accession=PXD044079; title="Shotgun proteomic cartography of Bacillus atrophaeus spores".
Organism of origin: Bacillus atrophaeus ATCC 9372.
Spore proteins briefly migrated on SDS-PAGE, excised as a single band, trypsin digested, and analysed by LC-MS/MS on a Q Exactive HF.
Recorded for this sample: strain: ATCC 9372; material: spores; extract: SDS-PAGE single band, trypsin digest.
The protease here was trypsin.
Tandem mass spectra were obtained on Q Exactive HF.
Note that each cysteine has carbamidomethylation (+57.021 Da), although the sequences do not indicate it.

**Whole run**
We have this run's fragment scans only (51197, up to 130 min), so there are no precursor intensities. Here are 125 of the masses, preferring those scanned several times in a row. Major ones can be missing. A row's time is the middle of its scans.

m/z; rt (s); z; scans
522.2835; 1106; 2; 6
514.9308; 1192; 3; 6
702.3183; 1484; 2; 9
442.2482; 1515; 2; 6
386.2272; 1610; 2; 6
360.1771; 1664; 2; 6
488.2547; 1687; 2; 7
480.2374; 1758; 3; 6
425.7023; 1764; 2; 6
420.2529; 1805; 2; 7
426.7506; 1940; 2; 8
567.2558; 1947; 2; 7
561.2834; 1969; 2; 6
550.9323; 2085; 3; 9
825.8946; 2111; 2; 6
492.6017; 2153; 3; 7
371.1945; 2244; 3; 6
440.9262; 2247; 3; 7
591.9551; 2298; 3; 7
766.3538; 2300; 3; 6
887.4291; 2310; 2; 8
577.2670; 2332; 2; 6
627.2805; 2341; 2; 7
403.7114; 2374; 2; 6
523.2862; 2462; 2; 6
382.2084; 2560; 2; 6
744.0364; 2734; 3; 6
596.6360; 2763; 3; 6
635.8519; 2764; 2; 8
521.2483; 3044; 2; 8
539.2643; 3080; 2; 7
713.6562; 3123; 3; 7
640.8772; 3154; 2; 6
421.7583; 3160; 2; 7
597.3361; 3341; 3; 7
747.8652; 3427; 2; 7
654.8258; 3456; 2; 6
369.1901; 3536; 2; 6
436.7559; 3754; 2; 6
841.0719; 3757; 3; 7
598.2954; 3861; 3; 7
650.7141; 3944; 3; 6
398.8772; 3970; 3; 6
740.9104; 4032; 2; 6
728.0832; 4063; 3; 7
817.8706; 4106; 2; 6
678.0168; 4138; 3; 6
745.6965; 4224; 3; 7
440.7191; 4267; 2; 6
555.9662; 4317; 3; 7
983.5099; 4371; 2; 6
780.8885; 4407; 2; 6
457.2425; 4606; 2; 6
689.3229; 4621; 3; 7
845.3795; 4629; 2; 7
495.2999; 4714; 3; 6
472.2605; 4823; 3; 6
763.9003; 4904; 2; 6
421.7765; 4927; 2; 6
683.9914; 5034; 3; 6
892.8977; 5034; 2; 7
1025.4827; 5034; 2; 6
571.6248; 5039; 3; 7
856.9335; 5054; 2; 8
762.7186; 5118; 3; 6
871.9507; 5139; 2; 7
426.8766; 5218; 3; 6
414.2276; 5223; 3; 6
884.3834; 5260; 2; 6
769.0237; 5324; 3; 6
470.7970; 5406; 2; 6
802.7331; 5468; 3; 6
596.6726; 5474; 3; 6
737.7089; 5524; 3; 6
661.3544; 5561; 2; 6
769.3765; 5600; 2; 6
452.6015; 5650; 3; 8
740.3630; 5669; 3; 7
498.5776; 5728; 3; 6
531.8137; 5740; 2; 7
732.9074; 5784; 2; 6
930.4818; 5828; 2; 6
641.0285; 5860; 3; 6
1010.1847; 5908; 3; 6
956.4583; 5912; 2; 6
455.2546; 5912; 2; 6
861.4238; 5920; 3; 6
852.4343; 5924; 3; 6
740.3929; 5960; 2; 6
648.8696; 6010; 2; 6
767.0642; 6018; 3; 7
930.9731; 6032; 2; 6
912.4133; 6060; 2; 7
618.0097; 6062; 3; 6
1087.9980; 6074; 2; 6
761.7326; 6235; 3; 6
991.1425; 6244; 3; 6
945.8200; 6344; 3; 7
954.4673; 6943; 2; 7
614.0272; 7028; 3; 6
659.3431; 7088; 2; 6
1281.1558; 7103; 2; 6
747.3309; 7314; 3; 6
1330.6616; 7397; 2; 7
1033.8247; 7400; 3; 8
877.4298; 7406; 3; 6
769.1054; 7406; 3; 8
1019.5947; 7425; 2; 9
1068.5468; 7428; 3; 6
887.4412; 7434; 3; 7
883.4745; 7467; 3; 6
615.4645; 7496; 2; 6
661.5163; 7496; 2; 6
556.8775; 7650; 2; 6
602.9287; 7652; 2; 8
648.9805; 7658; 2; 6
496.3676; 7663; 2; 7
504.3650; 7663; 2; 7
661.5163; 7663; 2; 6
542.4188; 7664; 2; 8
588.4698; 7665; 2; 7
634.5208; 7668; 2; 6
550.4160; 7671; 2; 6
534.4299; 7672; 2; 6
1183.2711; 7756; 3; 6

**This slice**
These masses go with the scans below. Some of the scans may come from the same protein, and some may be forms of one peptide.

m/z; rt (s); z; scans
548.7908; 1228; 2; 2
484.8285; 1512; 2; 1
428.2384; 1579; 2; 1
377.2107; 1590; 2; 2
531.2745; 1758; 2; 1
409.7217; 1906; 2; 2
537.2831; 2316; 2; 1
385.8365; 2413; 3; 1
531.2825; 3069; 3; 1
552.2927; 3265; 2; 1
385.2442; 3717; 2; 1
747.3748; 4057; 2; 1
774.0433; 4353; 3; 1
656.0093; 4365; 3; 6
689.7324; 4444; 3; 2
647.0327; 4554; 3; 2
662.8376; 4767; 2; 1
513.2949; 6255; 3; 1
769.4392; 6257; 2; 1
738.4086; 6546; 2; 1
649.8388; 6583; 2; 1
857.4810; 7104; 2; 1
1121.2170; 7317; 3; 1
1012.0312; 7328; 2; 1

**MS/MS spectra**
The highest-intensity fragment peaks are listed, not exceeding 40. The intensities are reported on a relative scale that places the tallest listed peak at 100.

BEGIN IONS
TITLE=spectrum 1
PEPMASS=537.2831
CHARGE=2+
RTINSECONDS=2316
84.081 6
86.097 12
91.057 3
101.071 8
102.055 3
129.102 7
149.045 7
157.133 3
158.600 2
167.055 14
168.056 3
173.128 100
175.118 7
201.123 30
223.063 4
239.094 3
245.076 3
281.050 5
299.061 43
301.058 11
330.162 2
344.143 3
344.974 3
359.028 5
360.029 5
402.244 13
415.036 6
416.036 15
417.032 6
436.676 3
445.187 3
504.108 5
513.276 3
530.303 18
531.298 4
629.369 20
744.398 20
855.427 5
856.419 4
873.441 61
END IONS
Sequence: TVEDVQGAVR
Estimated confidence: near certain
Close rivals: none close
From: Gamma-glutamyl phosphate reductase (proA, A0ABM5LVA7)
Marked peaks:
101.071 Q immonium
102.055 E immonium
173.128 a(2)
175.118 y(1)
201.123 b(2)
245.076 ED internal
330.162 b(3)
344.143 VED internal
402.244 y(4)
445.187 b(4)
513.276 y(5)-NH3
530.303 y(5)
629.369 y(6)
744.398 y(7)
855.427 y(8)-H2O
856.419 y(8)-NH3
873.441 y(8)

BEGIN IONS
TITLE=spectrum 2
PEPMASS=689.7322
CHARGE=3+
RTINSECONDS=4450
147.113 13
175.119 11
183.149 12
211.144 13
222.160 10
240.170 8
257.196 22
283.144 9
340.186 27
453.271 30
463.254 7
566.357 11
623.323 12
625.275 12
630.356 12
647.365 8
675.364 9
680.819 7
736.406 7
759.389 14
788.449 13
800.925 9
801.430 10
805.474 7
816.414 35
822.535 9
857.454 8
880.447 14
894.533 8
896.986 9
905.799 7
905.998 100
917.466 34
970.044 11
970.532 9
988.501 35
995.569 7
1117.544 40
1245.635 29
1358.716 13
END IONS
Sequence: KKPLEIIKEATGEELNVR
Estimated confidence: near certain
Close rivals: none close
From: Metal-dependent carboxypeptidase (BATR1942_08895, A0ABN3ZD92)
Marked peaks:
175.119 y(1)
183.149 PL-CO internal
211.144 PL internal
240.170 b(2)-NH3
257.196 b(2)
340.186 PLE internal
453.271 PLEI internal
623.323 y(11) 2+
630.356 y(5)
736.406 y(13) 2+
759.389 y(6)
800.925 y(14) 2+
801.430 y(14) 2+ iso1
816.414 y(7)
822.535 b(7)
896.986 y(16)-H2O 2+
905.998 y(16) 2+
917.466 y(8)
970.044 y(17) 2+
988.501 y(9)
1117.544 y(10)
1245.635 y(11)
1358.716 y(12)

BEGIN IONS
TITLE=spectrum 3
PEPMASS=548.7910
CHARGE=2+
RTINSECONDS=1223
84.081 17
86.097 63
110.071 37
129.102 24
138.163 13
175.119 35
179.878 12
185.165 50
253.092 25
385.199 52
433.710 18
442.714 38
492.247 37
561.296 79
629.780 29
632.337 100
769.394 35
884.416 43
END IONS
Sequence: IVDHAGVTER
Estimated confidence: near certain
Close rivals: none close
From: Ribosomal RNA small subunit methyltransferase A (ksgA, A0ABM5M3K5)
Marked peaks:
86.097 L/I immonium
110.071 H immonium
175.119 y(1)
185.165 a(2)
253.092 DH internal
385.199 y(7) 2+
433.710 y(8)-H2O 2+
442.714 y(8) 2+
492.247 y(9) 2+
561.296 y(5)
632.337 y(6)
769.394 y(7)
884.416 y(8)

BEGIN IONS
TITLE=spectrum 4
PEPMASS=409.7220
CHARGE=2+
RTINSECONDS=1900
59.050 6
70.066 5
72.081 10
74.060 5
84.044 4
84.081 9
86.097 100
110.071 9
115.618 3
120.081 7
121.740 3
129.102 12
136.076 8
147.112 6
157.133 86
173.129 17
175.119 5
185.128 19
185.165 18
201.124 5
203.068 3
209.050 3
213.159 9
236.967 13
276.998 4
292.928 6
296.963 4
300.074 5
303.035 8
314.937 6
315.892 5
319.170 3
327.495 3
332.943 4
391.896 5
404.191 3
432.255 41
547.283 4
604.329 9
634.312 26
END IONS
Sequence: AISDIRGS
Estimated confidence: near certain
Close rivals: none close
From: Ribulose-phosphate 3-epimerase (rpe, A0ABN3Z9S5)
Marked peaks:
86.097 L/I immonium
157.133 a(2)
173.129 IS-CO internal
185.128 b(2)
201.124 IS internal
319.170 y(3)
432.255 y(4)
547.283 y(5)
634.312 y(6)

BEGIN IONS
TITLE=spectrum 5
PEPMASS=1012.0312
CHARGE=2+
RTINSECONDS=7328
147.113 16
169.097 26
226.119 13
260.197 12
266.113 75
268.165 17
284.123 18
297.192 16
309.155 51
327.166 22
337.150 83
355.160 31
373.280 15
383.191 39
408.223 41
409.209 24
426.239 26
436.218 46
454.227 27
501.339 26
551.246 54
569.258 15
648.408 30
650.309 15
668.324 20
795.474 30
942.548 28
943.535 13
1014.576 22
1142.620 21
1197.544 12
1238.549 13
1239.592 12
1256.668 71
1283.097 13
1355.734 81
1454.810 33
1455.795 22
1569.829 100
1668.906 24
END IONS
Sequence: EGPAVDVVNEAFFFQLIK
Estimated confidence: near certain
Close rivals: none close
From: Ribosomal RNA small subunit methyltransferase A (ksgA, A0ABM5M3K5)
Marked peaks:
147.113 y(1)
169.097 PA internal
226.119 GPA internal
260.197 y(2)
266.113 b(3)-H2O
268.165 PAV internal
284.123 b(3)
327.166 a(4)
337.150 b(4)-H2O
355.160 b(4)
373.280 y(3)
383.191 PAVD internal
436.218 b(5)-H2O
454.227 b(5)
501.339 y(4)
551.246 b(6)-H2O
569.258 b(6)
648.408 y(5)
650.309 b(7)-H2O
668.324 b(7)
795.474 y(6)
942.548 y(7)
1142.620 y(9)
1256.668 y(10)
1355.734 y(11)
1454.810 y(12)
1569.829 y(13)
1668.906 y(14)

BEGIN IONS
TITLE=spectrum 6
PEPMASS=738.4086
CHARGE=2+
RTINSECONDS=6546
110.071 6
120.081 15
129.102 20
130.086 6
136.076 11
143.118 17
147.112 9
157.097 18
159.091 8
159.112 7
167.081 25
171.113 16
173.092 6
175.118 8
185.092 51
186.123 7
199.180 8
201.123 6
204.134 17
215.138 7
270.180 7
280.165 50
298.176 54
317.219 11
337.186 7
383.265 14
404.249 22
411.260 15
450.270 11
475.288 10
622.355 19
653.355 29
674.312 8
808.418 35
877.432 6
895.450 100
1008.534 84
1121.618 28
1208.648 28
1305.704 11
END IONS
Sequence: VAPSILSADFASLGK
Estimated confidence: near certain
Close rivals: none close
From: Ribulose-phosphate 3-epimerase (rpe, A0ABN3Z9S5)
Marked peaks:
120.081 F immonium
129.102 y(1)-H2O
130.086 y(1)-NH3
143.118 a(2)
147.112 y(1)
157.097 PS-CO internal
167.081 PS-H2O internal
171.113 b(2)
185.092 PS internal
186.123 y(2)-H2O
201.123 SI internal
204.134 y(2)
280.165 PSI-H2O internal
298.176 PSI internal
317.219 y(3)
337.186 b(4)-H2O
404.249 y(4)
411.260 PSIL internal
450.270 b(5)-H2O
475.288 y(5)
622.355 y(6)
653.355 y(13) 2+
808.418 y(8)
877.432 y(9)-H2O
895.450 y(9)
1008.534 y(10)
1121.618 y(11)
1208.648 y(12)
1305.704 y(13)

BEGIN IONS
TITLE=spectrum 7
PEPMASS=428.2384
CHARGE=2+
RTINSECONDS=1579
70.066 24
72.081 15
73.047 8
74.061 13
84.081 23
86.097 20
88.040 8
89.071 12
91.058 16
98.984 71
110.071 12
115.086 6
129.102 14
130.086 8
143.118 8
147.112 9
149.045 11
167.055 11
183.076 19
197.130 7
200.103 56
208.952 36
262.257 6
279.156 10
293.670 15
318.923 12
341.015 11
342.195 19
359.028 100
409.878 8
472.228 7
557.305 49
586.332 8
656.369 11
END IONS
Sequence: AQVPVGER
Estimated confidence: very likely
Close rivals: none close
From: RNA methyltransferase (BATR1942_00900, A0ABM5LTN3)
Marked peaks:
70.066 P immonium
72.081 V immonium
183.076 b(2)-NH3
200.103 b(2)
279.156 y(5) 2+
557.305 y(5)
656.369 y(6)

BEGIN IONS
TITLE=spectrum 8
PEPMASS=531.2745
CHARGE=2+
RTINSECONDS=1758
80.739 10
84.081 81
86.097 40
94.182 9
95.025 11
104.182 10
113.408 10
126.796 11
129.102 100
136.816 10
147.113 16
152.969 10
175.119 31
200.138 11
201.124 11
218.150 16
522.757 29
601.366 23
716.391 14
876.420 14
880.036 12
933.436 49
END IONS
Sequence: KGCDEALLR
Estimated confidence: near certain
Close rivals: none close
From: RNA methyltransferase (BATR1942_00900, A0ABM5LTN3)
Marked peaks:
84.081 K-NH3 immonium
86.097 L/I immonium
175.119 y(1)
522.757 precursor-NH3 2+
601.366 y(5)
716.391 y(6)
876.420 y(7)
933.436 y(8)

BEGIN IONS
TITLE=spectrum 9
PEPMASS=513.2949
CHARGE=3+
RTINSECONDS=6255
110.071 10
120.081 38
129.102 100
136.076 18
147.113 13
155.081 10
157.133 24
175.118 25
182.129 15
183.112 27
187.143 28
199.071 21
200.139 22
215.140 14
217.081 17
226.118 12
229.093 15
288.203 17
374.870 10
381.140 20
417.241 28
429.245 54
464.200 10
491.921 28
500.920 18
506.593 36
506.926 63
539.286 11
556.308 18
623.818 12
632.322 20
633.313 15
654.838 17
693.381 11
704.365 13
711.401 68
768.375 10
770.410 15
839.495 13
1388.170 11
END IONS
Sequence: TLLNNLVNNLPQGK
Estimated confidence: very likely
Close rivals: none close
From: Ribosomal RNA small subunit methyltransferase A (ksgA, A0ABM5M3K5)
Marked peaks:
129.102 y(1)-H2O
147.113 y(1)
187.143 a(2)
215.140 b(2)
429.245 y(4)
539.286 b(5)-NH3
556.308 b(5)
770.410 y(7)

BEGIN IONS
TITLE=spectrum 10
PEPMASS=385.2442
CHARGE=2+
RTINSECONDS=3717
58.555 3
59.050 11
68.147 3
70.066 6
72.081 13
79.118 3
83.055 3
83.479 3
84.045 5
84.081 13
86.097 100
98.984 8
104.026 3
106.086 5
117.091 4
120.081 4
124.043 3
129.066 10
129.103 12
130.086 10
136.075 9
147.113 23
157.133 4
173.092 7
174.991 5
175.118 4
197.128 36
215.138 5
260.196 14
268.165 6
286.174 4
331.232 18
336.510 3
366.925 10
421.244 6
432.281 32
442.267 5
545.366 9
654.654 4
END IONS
Sequence: [-17.0265]-QIITAIK
Estimated confidence: near certain
Close rivals: none close
From: RNA polymerase factor sigma-70 (BATR1942_19100, A0ABM5M3I5)
Marked peaks:
84.045 a(1)
84.081 K-NH3 immonium
86.097 L/I immonium
129.103 y(1)-H2O
130.086 y(1)-NH3
147.113 y(1)
173.092 TA internal
197.128 a(2)
215.138 IT internal
260.196 y(2)
268.165 ITA-H2O internal
286.174 ITA internal
331.232 y(3)
421.244 b(4)-H2O
432.281 y(4)
545.366 y(5)

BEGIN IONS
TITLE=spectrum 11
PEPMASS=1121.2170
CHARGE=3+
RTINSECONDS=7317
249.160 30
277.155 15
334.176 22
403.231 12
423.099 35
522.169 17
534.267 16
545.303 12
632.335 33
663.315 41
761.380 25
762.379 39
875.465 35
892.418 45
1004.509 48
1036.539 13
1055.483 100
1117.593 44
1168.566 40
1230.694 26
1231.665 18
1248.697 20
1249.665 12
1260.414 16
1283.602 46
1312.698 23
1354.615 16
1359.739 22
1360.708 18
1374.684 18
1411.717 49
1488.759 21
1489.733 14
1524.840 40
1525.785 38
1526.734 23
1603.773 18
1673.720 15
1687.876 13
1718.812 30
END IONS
Sequence: no peptide assigned
Part of the spectrum fits: CDM[+15.9949]VDDEELLELVEMEVR (2+, m/z 1120.49): y(3) 403.231, b(3) 423.099, b(4) 522.169, y(4) 534.267, y(5) 663.315, y(6) 762.379, y(7) 875.465, y(8) 1004.509, y(9) 1117.593, y(12) 1488.759, y(14) 1718.812

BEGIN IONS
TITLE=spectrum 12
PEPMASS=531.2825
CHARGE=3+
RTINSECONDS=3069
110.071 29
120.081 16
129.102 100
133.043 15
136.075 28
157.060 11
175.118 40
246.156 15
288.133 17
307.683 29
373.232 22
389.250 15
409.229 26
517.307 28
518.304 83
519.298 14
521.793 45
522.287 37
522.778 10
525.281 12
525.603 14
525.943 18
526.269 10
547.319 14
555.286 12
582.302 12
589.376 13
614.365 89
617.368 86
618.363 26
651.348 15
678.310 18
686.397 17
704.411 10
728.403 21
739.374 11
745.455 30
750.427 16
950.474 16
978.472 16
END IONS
Sequence: RVVYVSCNPGTLAR
Estimated confidence: near certain
Close rivals: none close
From: RNA methyltransferase (BATR1942_00900, A0ABM5LTN3)
Marked peaks:
120.081 b(2)-NH3 2+
133.043 C(cam) immonium
136.075 Y immonium
175.118 y(1)
246.156 y(2)
307.683 y(6) 2+
517.307 y(5)
518.304 b(4)
525.281 precursor-H2O 3+
525.603 precursor-NH3 3+
589.376 a(5)
614.365 y(6)
617.368 b(5)
686.397 b(6)-H2O
704.411 b(6)
728.403 y(7)
978.472 b(8)

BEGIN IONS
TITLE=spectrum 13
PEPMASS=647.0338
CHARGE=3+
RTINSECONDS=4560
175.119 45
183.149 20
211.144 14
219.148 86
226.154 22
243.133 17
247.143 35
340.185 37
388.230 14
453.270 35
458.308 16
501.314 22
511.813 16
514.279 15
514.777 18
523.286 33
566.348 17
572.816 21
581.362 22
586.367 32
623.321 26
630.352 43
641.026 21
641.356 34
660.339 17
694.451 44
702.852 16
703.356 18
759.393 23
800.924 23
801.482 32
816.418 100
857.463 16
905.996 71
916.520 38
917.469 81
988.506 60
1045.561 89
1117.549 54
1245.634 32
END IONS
Against scan 2, the neutral mass is about 128.10 Da lighter. Shared peaks include that scan's y(7), y(8), y(9), y(10), y(11), y(11) 2+, y(14) 2+ and y(16) 2+. Shifted by that mass: scan 2's b(7) to 694.451 (b(6) here).
Sequence: KPLEIIKEATGEELNVR
Estimated confidence: near certain
Close rivals: none close
From: Metal-dependent carboxypeptidase (BATR1942_08895, A0ABN3ZD92)
Marked peaks:
175.119 y(1)
183.149 PL-CO internal
211.144 PL internal
226.154 b(2)
243.133 LE internal
340.185 PLE internal
388.230 y(3)
453.270 PLEI internal
501.314 y(4)
511.813 b(9) 2+
581.362 b(5)
623.321 y(11) 2+
630.352 y(5)
641.026 precursor-H2O 3+
641.356 precursor-NH3 3+
694.451 b(6)
759.393 y(6)
800.924 y(14) 2+
816.418 y(7)
857.463 y(15) 2+
905.996 y(16) 2+
917.469 y(8)
988.506 y(9)
1117.549 y(10)
1245.634 y(11)

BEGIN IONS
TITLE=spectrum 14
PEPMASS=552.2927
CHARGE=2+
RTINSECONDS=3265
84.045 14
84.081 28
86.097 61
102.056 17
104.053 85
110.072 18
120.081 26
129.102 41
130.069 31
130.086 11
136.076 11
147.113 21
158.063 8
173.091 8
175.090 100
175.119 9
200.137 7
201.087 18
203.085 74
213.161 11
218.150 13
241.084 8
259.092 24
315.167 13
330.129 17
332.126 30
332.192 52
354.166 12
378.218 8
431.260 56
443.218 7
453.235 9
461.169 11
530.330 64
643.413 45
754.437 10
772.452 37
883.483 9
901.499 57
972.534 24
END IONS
Sequence: MAEEIVVNAK
Estimated confidence: near certain
Close rivals: none close
From: Gamma-glutamyl phosphate reductase (proA, A0ABM5LVA7)
Marked peaks:
84.045 E-H2O immonium
84.081 K-NH3 immonium
86.097 L/I immonium
102.056 E immonium
104.053 M immonium
129.102 y(1)-H2O
130.086 y(1)-NH3
147.113 y(1)
173.091 AE-CO internal
175.090 a(2)
200.137 y(2)-H2O
201.087 AE internal
203.085 b(2)
213.161 IV internal
218.150 y(2)
241.084 EE-H2O internal
259.092 EE internal
315.167 y(3)-NH3
330.129 AEE internal
332.126 b(3)
332.192 y(3)
378.218 y(7)-NH3 2+
431.260 y(4)
461.169 b(4)
530.330 y(5)
643.413 y(6)
772.452 y(7)
883.483 y(8)-H2O
901.499 y(8)
972.534 y(9)

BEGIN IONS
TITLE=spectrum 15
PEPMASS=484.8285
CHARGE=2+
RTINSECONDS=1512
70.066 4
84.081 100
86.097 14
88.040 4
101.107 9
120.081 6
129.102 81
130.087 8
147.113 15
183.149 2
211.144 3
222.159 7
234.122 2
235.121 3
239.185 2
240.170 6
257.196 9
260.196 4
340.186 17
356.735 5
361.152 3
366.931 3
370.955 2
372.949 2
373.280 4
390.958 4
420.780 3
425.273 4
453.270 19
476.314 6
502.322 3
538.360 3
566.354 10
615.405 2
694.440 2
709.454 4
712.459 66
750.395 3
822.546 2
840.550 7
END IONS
Relative to scan 2, this peptide measures about 1098.53 Da lighter. Shared peaks include that scan's b(2) and b(7). Shifted by that mass, divided by the ion's charge: that scan's y(16) 2+ to 356.735 (y(6) 2+ here), y(17) 2+ to 420.780 (y(7) 2+ here).
Sequence: KKPLEIIK
Estimated confidence: near certain
Close rivals: none close
From: Metal-dependent carboxypeptidase (BATR1942_08895, A0ABN3ZD92)
Marked peaks:
70.066 P immonium
84.081 K-NH3 immonium
86.097 L/I immonium
101.107 a(1)
129.102 y(1)-H2O
130.087 y(1)-NH3
147.113 y(1)
239.185 b(2)-H2O
240.170 b(2)-NH3
257.196 b(2)
260.196 y(2)
340.186 PLE internal
356.735 y(6) 2+
373.280 y(3)
420.780 y(7) 2+
453.270 PLEI internal
476.314 precursor-NH3 2+
502.322 y(4)
566.354 PLEII internal
615.405 y(5)
694.440 y(6)-H2O
709.454 b(6)
712.459 y(6)
822.546 b(7)
840.550 y(7)

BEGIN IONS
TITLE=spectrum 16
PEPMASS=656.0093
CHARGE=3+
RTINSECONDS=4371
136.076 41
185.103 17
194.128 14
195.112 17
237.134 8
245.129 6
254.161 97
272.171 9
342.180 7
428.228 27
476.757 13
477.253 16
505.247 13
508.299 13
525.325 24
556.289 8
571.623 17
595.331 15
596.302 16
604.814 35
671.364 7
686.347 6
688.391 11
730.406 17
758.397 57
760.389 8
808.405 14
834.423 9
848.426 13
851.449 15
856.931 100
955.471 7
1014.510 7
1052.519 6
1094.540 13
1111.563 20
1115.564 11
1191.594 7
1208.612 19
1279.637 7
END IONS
Sequence: unknown

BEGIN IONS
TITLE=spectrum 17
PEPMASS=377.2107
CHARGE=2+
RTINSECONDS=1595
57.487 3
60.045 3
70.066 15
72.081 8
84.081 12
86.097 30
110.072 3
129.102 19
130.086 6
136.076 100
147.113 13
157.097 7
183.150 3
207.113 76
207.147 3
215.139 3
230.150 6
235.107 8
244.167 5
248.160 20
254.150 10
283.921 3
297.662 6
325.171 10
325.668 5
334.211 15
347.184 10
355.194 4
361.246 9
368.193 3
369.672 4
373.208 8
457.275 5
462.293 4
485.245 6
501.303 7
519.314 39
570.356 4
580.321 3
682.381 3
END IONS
Sequence: AYGTLTK
Estimated confidence: near certain
Close rivals: none close
From: Amino acid permease (BATR1942_13050, A0ABM5M0G6)
Marked peaks:
84.081 K-NH3 immonium
86.097 L/I immonium
129.102 y(1)-H2O
130.086 y(1)-NH3
136.076 Y immonium
147.113 y(1)
207.113 a(2)
215.139 TL internal
230.150 y(2)-H2O
235.107 b(2)
248.160 y(2)
361.246 y(3)
373.208 GTLT internal
462.293 y(4)
501.303 y(5)-H2O
519.314 y(5)
682.381 y(6)

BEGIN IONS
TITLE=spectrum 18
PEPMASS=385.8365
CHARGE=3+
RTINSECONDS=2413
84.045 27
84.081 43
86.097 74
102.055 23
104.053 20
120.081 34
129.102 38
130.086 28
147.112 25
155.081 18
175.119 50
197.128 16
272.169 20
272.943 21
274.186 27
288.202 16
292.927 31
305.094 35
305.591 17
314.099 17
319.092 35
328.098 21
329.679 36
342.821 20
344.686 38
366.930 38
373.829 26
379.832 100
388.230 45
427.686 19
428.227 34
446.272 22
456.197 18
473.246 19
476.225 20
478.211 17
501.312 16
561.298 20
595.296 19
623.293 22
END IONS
Relative to scan 13, the neutral mass is about 783.59 Da lighter. Shared peaks include scan 13's y(1), y(3) and y(4).
Sequence: EATGEELNVR + a calcium ion in place of two protons (+37.947 Da) (site open)
Estimated confidence: very likely
Close rivals: none close
From: Metal-dependent carboxypeptidase (BATR1942_08895, A0ABN3ZD92)
Marked peaks:
84.045 E-H2O immonium
86.097 L/I immonium
102.055 a(1)
175.119 y(1)
274.186 y(2)
342.821 y(9) 3+
379.832 precursor-H2O 3+
388.230 y(3)
427.686 y(7) 2+
478.211 y(8) 2+
501.312 y(4)

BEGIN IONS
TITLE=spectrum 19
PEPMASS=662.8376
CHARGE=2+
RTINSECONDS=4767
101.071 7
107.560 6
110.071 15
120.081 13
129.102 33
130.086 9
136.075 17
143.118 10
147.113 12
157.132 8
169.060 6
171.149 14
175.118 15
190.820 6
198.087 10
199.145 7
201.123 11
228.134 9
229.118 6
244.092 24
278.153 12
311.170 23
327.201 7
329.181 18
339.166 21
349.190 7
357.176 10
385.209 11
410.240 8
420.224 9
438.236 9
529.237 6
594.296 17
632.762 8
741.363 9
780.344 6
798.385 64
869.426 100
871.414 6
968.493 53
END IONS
Sequence: EGGLVAGFYQQR
Estimated confidence: near certain
Close rivals: none close
From: RNA methyltransferase (BATR1942_00900, A0ABM5LTN3)
Marked peaks:
101.071 Q immonium
120.081 F immonium
136.075 Y immonium
169.060 b(2)-H2O
175.118 y(1)
228.134 GGL internal
244.092 b(3)
327.201 GGLV internal
329.181 a(4)
339.166 b(4)-H2O
357.176 b(4)
438.236 b(5)-H2O
594.296 y(4)
741.363 y(5)
798.385 y(6)
869.426 y(7)
968.493 y(8)

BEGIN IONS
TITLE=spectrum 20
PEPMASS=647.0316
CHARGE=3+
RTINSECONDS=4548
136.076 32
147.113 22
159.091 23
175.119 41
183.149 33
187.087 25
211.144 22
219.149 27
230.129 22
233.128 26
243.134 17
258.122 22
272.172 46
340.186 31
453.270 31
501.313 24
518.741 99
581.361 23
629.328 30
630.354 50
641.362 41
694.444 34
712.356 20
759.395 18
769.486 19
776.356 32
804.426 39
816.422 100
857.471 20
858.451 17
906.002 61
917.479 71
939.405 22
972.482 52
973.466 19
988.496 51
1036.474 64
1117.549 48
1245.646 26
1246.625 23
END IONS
The same precursor as scan 13 and at about the same time. Shared peaks include scan 13's y(6), y(7), y(8), y(9), y(10), y(11), y(15) 2+ and y(16) 2+.
Sequence: KPLEIIKEATGEELNVR
Estimated confidence: near certain
Close rivals: none close
From: Metal-dependent carboxypeptidase (BATR1942_08895, A0ABN3ZD92)
Marked peaks:
175.119 y(1)
183.149 PL-CO internal
211.144 PL internal
243.134 LE internal
340.186 PLE internal
453.270 PLEI internal
501.313 y(4)
581.361 b(5)
630.354 y(5)
641.362 precursor-NH3 3+
694.444 b(6)
759.395 y(6)
816.422 y(7)
857.471 y(15) 2+
906.002 y(16) 2+
917.479 y(8)
988.496 y(9)
1117.549 y(10)
1245.646 y(11)

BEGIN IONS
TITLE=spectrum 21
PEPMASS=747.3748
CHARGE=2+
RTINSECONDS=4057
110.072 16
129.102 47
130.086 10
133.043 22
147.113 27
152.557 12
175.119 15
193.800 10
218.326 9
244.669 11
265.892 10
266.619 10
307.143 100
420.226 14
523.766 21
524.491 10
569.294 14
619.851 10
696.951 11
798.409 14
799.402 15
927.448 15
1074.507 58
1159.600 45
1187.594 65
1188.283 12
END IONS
Sequence: AGVEIRGDEFICK
Estimated confidence: near certain
Close rivals: none close
From: Gamma-glutamyl phosphate reductase (proA, A0ABM5LVA7)
Marked peaks:
129.102 y(1)-H2O
130.086 y(1)-NH3
133.043 C(cam) immonium
147.113 y(1)
307.143 y(2)
420.226 y(3)
569.294 y(9) 2+
798.409 b(8)
927.448 b(9)
1074.507 b(10)
1159.600 a(11)
1187.594 b(11)

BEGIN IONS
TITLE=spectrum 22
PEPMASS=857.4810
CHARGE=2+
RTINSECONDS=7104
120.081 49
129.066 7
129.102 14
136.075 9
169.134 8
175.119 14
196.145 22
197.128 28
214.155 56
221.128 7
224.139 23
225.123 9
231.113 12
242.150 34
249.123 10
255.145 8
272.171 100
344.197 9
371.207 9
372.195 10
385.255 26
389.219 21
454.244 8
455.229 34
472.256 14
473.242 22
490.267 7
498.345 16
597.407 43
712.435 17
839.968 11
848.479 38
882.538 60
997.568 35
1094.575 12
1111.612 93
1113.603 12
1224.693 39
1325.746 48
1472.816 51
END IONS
Sequence: QLFTLNDGLDVLIPR
Estimated confidence: near certain
Close rivals: none close
From: Gamma-glutamyl phosphate reductase (proA, A0ABM5LVA7)
Marked peaks:
120.081 F immonium
175.119 y(1)
214.155 a(2)
221.128 FT-CO internal
224.139 b(2)-H2O
225.123 b(2)-NH3
231.113 FT-H2O internal
242.150 b(2)
249.123 FT internal
255.145 y(2)-NH3
272.171 y(2)
371.207 b(3)-H2O
372.195 b(3)-NH3
385.255 y(3)
389.219 b(3)
472.256 b(4)-H2O
473.242 b(4)-NH3
490.267 b(4)
498.345 y(4)
597.407 y(5)
712.435 y(6)
848.479 precursor-H2O 2+
882.538 y(8)
997.568 y(9)
1094.575 y(10)-NH3
1111.612 y(10)
1224.693 y(11)
1325.746 y(12)
1472.816 y(13)

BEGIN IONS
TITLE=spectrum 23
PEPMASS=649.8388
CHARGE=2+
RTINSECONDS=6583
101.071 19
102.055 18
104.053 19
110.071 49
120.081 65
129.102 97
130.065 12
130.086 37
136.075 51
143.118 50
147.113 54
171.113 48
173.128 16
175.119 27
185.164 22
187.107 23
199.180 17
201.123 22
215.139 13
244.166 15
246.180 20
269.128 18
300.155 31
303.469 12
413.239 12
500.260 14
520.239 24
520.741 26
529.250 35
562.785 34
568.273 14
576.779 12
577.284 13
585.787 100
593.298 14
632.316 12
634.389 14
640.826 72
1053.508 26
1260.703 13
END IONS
Sequence: no peptide assigned

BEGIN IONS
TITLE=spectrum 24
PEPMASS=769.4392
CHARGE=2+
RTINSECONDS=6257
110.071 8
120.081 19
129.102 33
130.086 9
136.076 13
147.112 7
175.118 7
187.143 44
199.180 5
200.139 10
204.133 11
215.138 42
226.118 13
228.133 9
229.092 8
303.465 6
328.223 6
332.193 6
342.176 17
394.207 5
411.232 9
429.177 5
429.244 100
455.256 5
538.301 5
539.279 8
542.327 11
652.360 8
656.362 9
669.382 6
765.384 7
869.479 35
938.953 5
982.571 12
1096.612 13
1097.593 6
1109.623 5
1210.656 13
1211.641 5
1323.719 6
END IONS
Same neutral mass as scan 9, in a different charge state and at about the same time. Shared peaks include that scan's b(2), y(1) and y(4).
Sequence: TLLNNLVNNLPQGK
Estimated confidence: near certain
Close rivals: none close
From: Ribosomal RNA small subunit methyltransferase A (ksgA, A0ABM5M3K5)
Marked peaks:
129.102 y(1)-H2O
130.086 y(1)-NH3
147.112 y(1)
187.143 a(2)
200.139 LN-CO internal
204.133 y(2)
215.138 b(2)
226.118 PQ internal
228.133 LN internal
229.092 NN internal
328.223 b(3)
332.193 y(3)
342.176 LNN internal
411.232 y(4)-H2O
429.244 y(4)
455.256 LLNN internal
538.301 b(5)-H2O
539.279 b(5)-NH3
542.327 y(5)
652.360 b(6)-NH3
656.362 y(6)
669.382 b(6)
869.479 y(8)
982.571 y(9)
1096.612 y(10)
1109.623 b(10)
1210.656 y(11)
1323.719 y(12)

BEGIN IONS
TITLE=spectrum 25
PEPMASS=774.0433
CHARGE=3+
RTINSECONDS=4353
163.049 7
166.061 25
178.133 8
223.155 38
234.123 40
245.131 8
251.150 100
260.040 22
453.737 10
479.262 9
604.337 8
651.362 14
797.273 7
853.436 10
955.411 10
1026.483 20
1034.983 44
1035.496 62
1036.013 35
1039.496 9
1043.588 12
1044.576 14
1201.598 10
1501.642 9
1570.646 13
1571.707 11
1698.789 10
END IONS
Sequence: LHPSSVKADETDWETEYLAK selected as M+1
Estimated confidence: toss-up
Close rivals: none close
From: Gamma-glutamyl phosphate reductase (proA, A0ABM5LVA7), if the peptide is right
Marked peaks:
223.155 a(2)
251.150 b(2)
853.436 y(7)
1026.483 y(18)-NH3 2+
1034.983 y(18) 2+
1039.496 y(8)
1698.789 y(14)

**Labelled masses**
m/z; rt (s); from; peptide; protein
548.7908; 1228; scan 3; IVDHAGVTER; ksgA
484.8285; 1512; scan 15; KKPLEIIK; Metal-dependent carboxypeptidase (A0ABN3ZD92)
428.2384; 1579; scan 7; AQVPVGER; RNA methyltransferase (A0ABM5LTN3)
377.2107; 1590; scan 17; AYGTLTK; Amino acid permease (A0ABM5M0G6)
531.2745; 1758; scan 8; KGCDEALLR; RNA methyltransferase (A0ABM5LTN3)
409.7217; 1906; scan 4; AISDIRGS; rpe
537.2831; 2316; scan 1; TVEDVQGAVR; proA
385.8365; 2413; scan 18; EATGEELNVR with a calcium ion in place of two protons (+37.947 Da); the site is not settled; Metal-dependent carboxypeptidase (A0ABN3ZD92)
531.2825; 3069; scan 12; RVVYVSCNPGTLAR; RNA methyltransferase (A0ABM5LTN3)
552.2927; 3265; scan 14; MAEEIVVNAK; proA
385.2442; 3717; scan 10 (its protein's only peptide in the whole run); [-17.0265]-QIITAIK; RNA polymerase factor sigma-70 (A0ABM5M3I5) (rests on one peptide)
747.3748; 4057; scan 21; AGVEIRGDEFICK; proA
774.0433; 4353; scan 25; LHPSSVKADETDWETEYLAK selected as M+1 (uncertain); proA, if the peptide is right
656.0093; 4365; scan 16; unassigned; -
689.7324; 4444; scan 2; KKPLEIIKEATGEELNVR; Metal-dependent carboxypeptidase (A0ABN3ZD92)
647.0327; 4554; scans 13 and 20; KPLEIIKEATGEELNVR; Metal-dependent carboxypeptidase (A0ABN3ZD92)
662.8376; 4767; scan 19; EGGLVAGFYQQR; RNA methyltransferase (A0ABM5LTN3)
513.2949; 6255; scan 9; TLLNNLVNNLPQGK; ksgA
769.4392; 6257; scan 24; TLLNNLVNNLPQGK; ksgA
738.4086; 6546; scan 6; VAPSILSADFASLGK; rpe
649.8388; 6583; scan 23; unassigned; -
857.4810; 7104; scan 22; QLFTLNDGLDVLIPR; proA
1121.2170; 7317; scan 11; unassigned; -
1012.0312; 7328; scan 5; EGPAVDVVNEAFFFQLIK; ksgA

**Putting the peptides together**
- Scans 1, 14, 21 and 22: 4 peptides of Gamma-glutamyl phosphate reductase (proA, A0ABM5LVA7). These scans cover residues 188-202, 239-248, 282-294 and 320-329 of its 415 residues. Scan 25 may belong here too.
- Scans 2, 13, 15, 18 and 20: 4 peptides of Metal-dependent carboxypeptidase (BATR1942_08895, A0ABN3ZD92). These scans cover residues 468-485 of its 501 residues.
- Scans 3, 5, 9 and 24: 3 peptides of Ribosomal RNA small subunit methyltransferase A (ksgA, A0ABM5M3K5). These scans cover residues 40-49, 212-229 and 238-251 of its 292 residues.
- Scans 4 and 6: 2 peptides of Ribulose-phosphate 3-epimerase (rpe, A0ABN3Z9S5). These scans cover residues 4-18 and 209-216 of its 216 residues.
- Scans 7, 8, 12 and 19: 4 peptides of RNA methyltransferase (BATR1942_00900, A0ABM5LTN3). These scans cover residues 137-156, 392-400 and 409-422 of its 460 residues.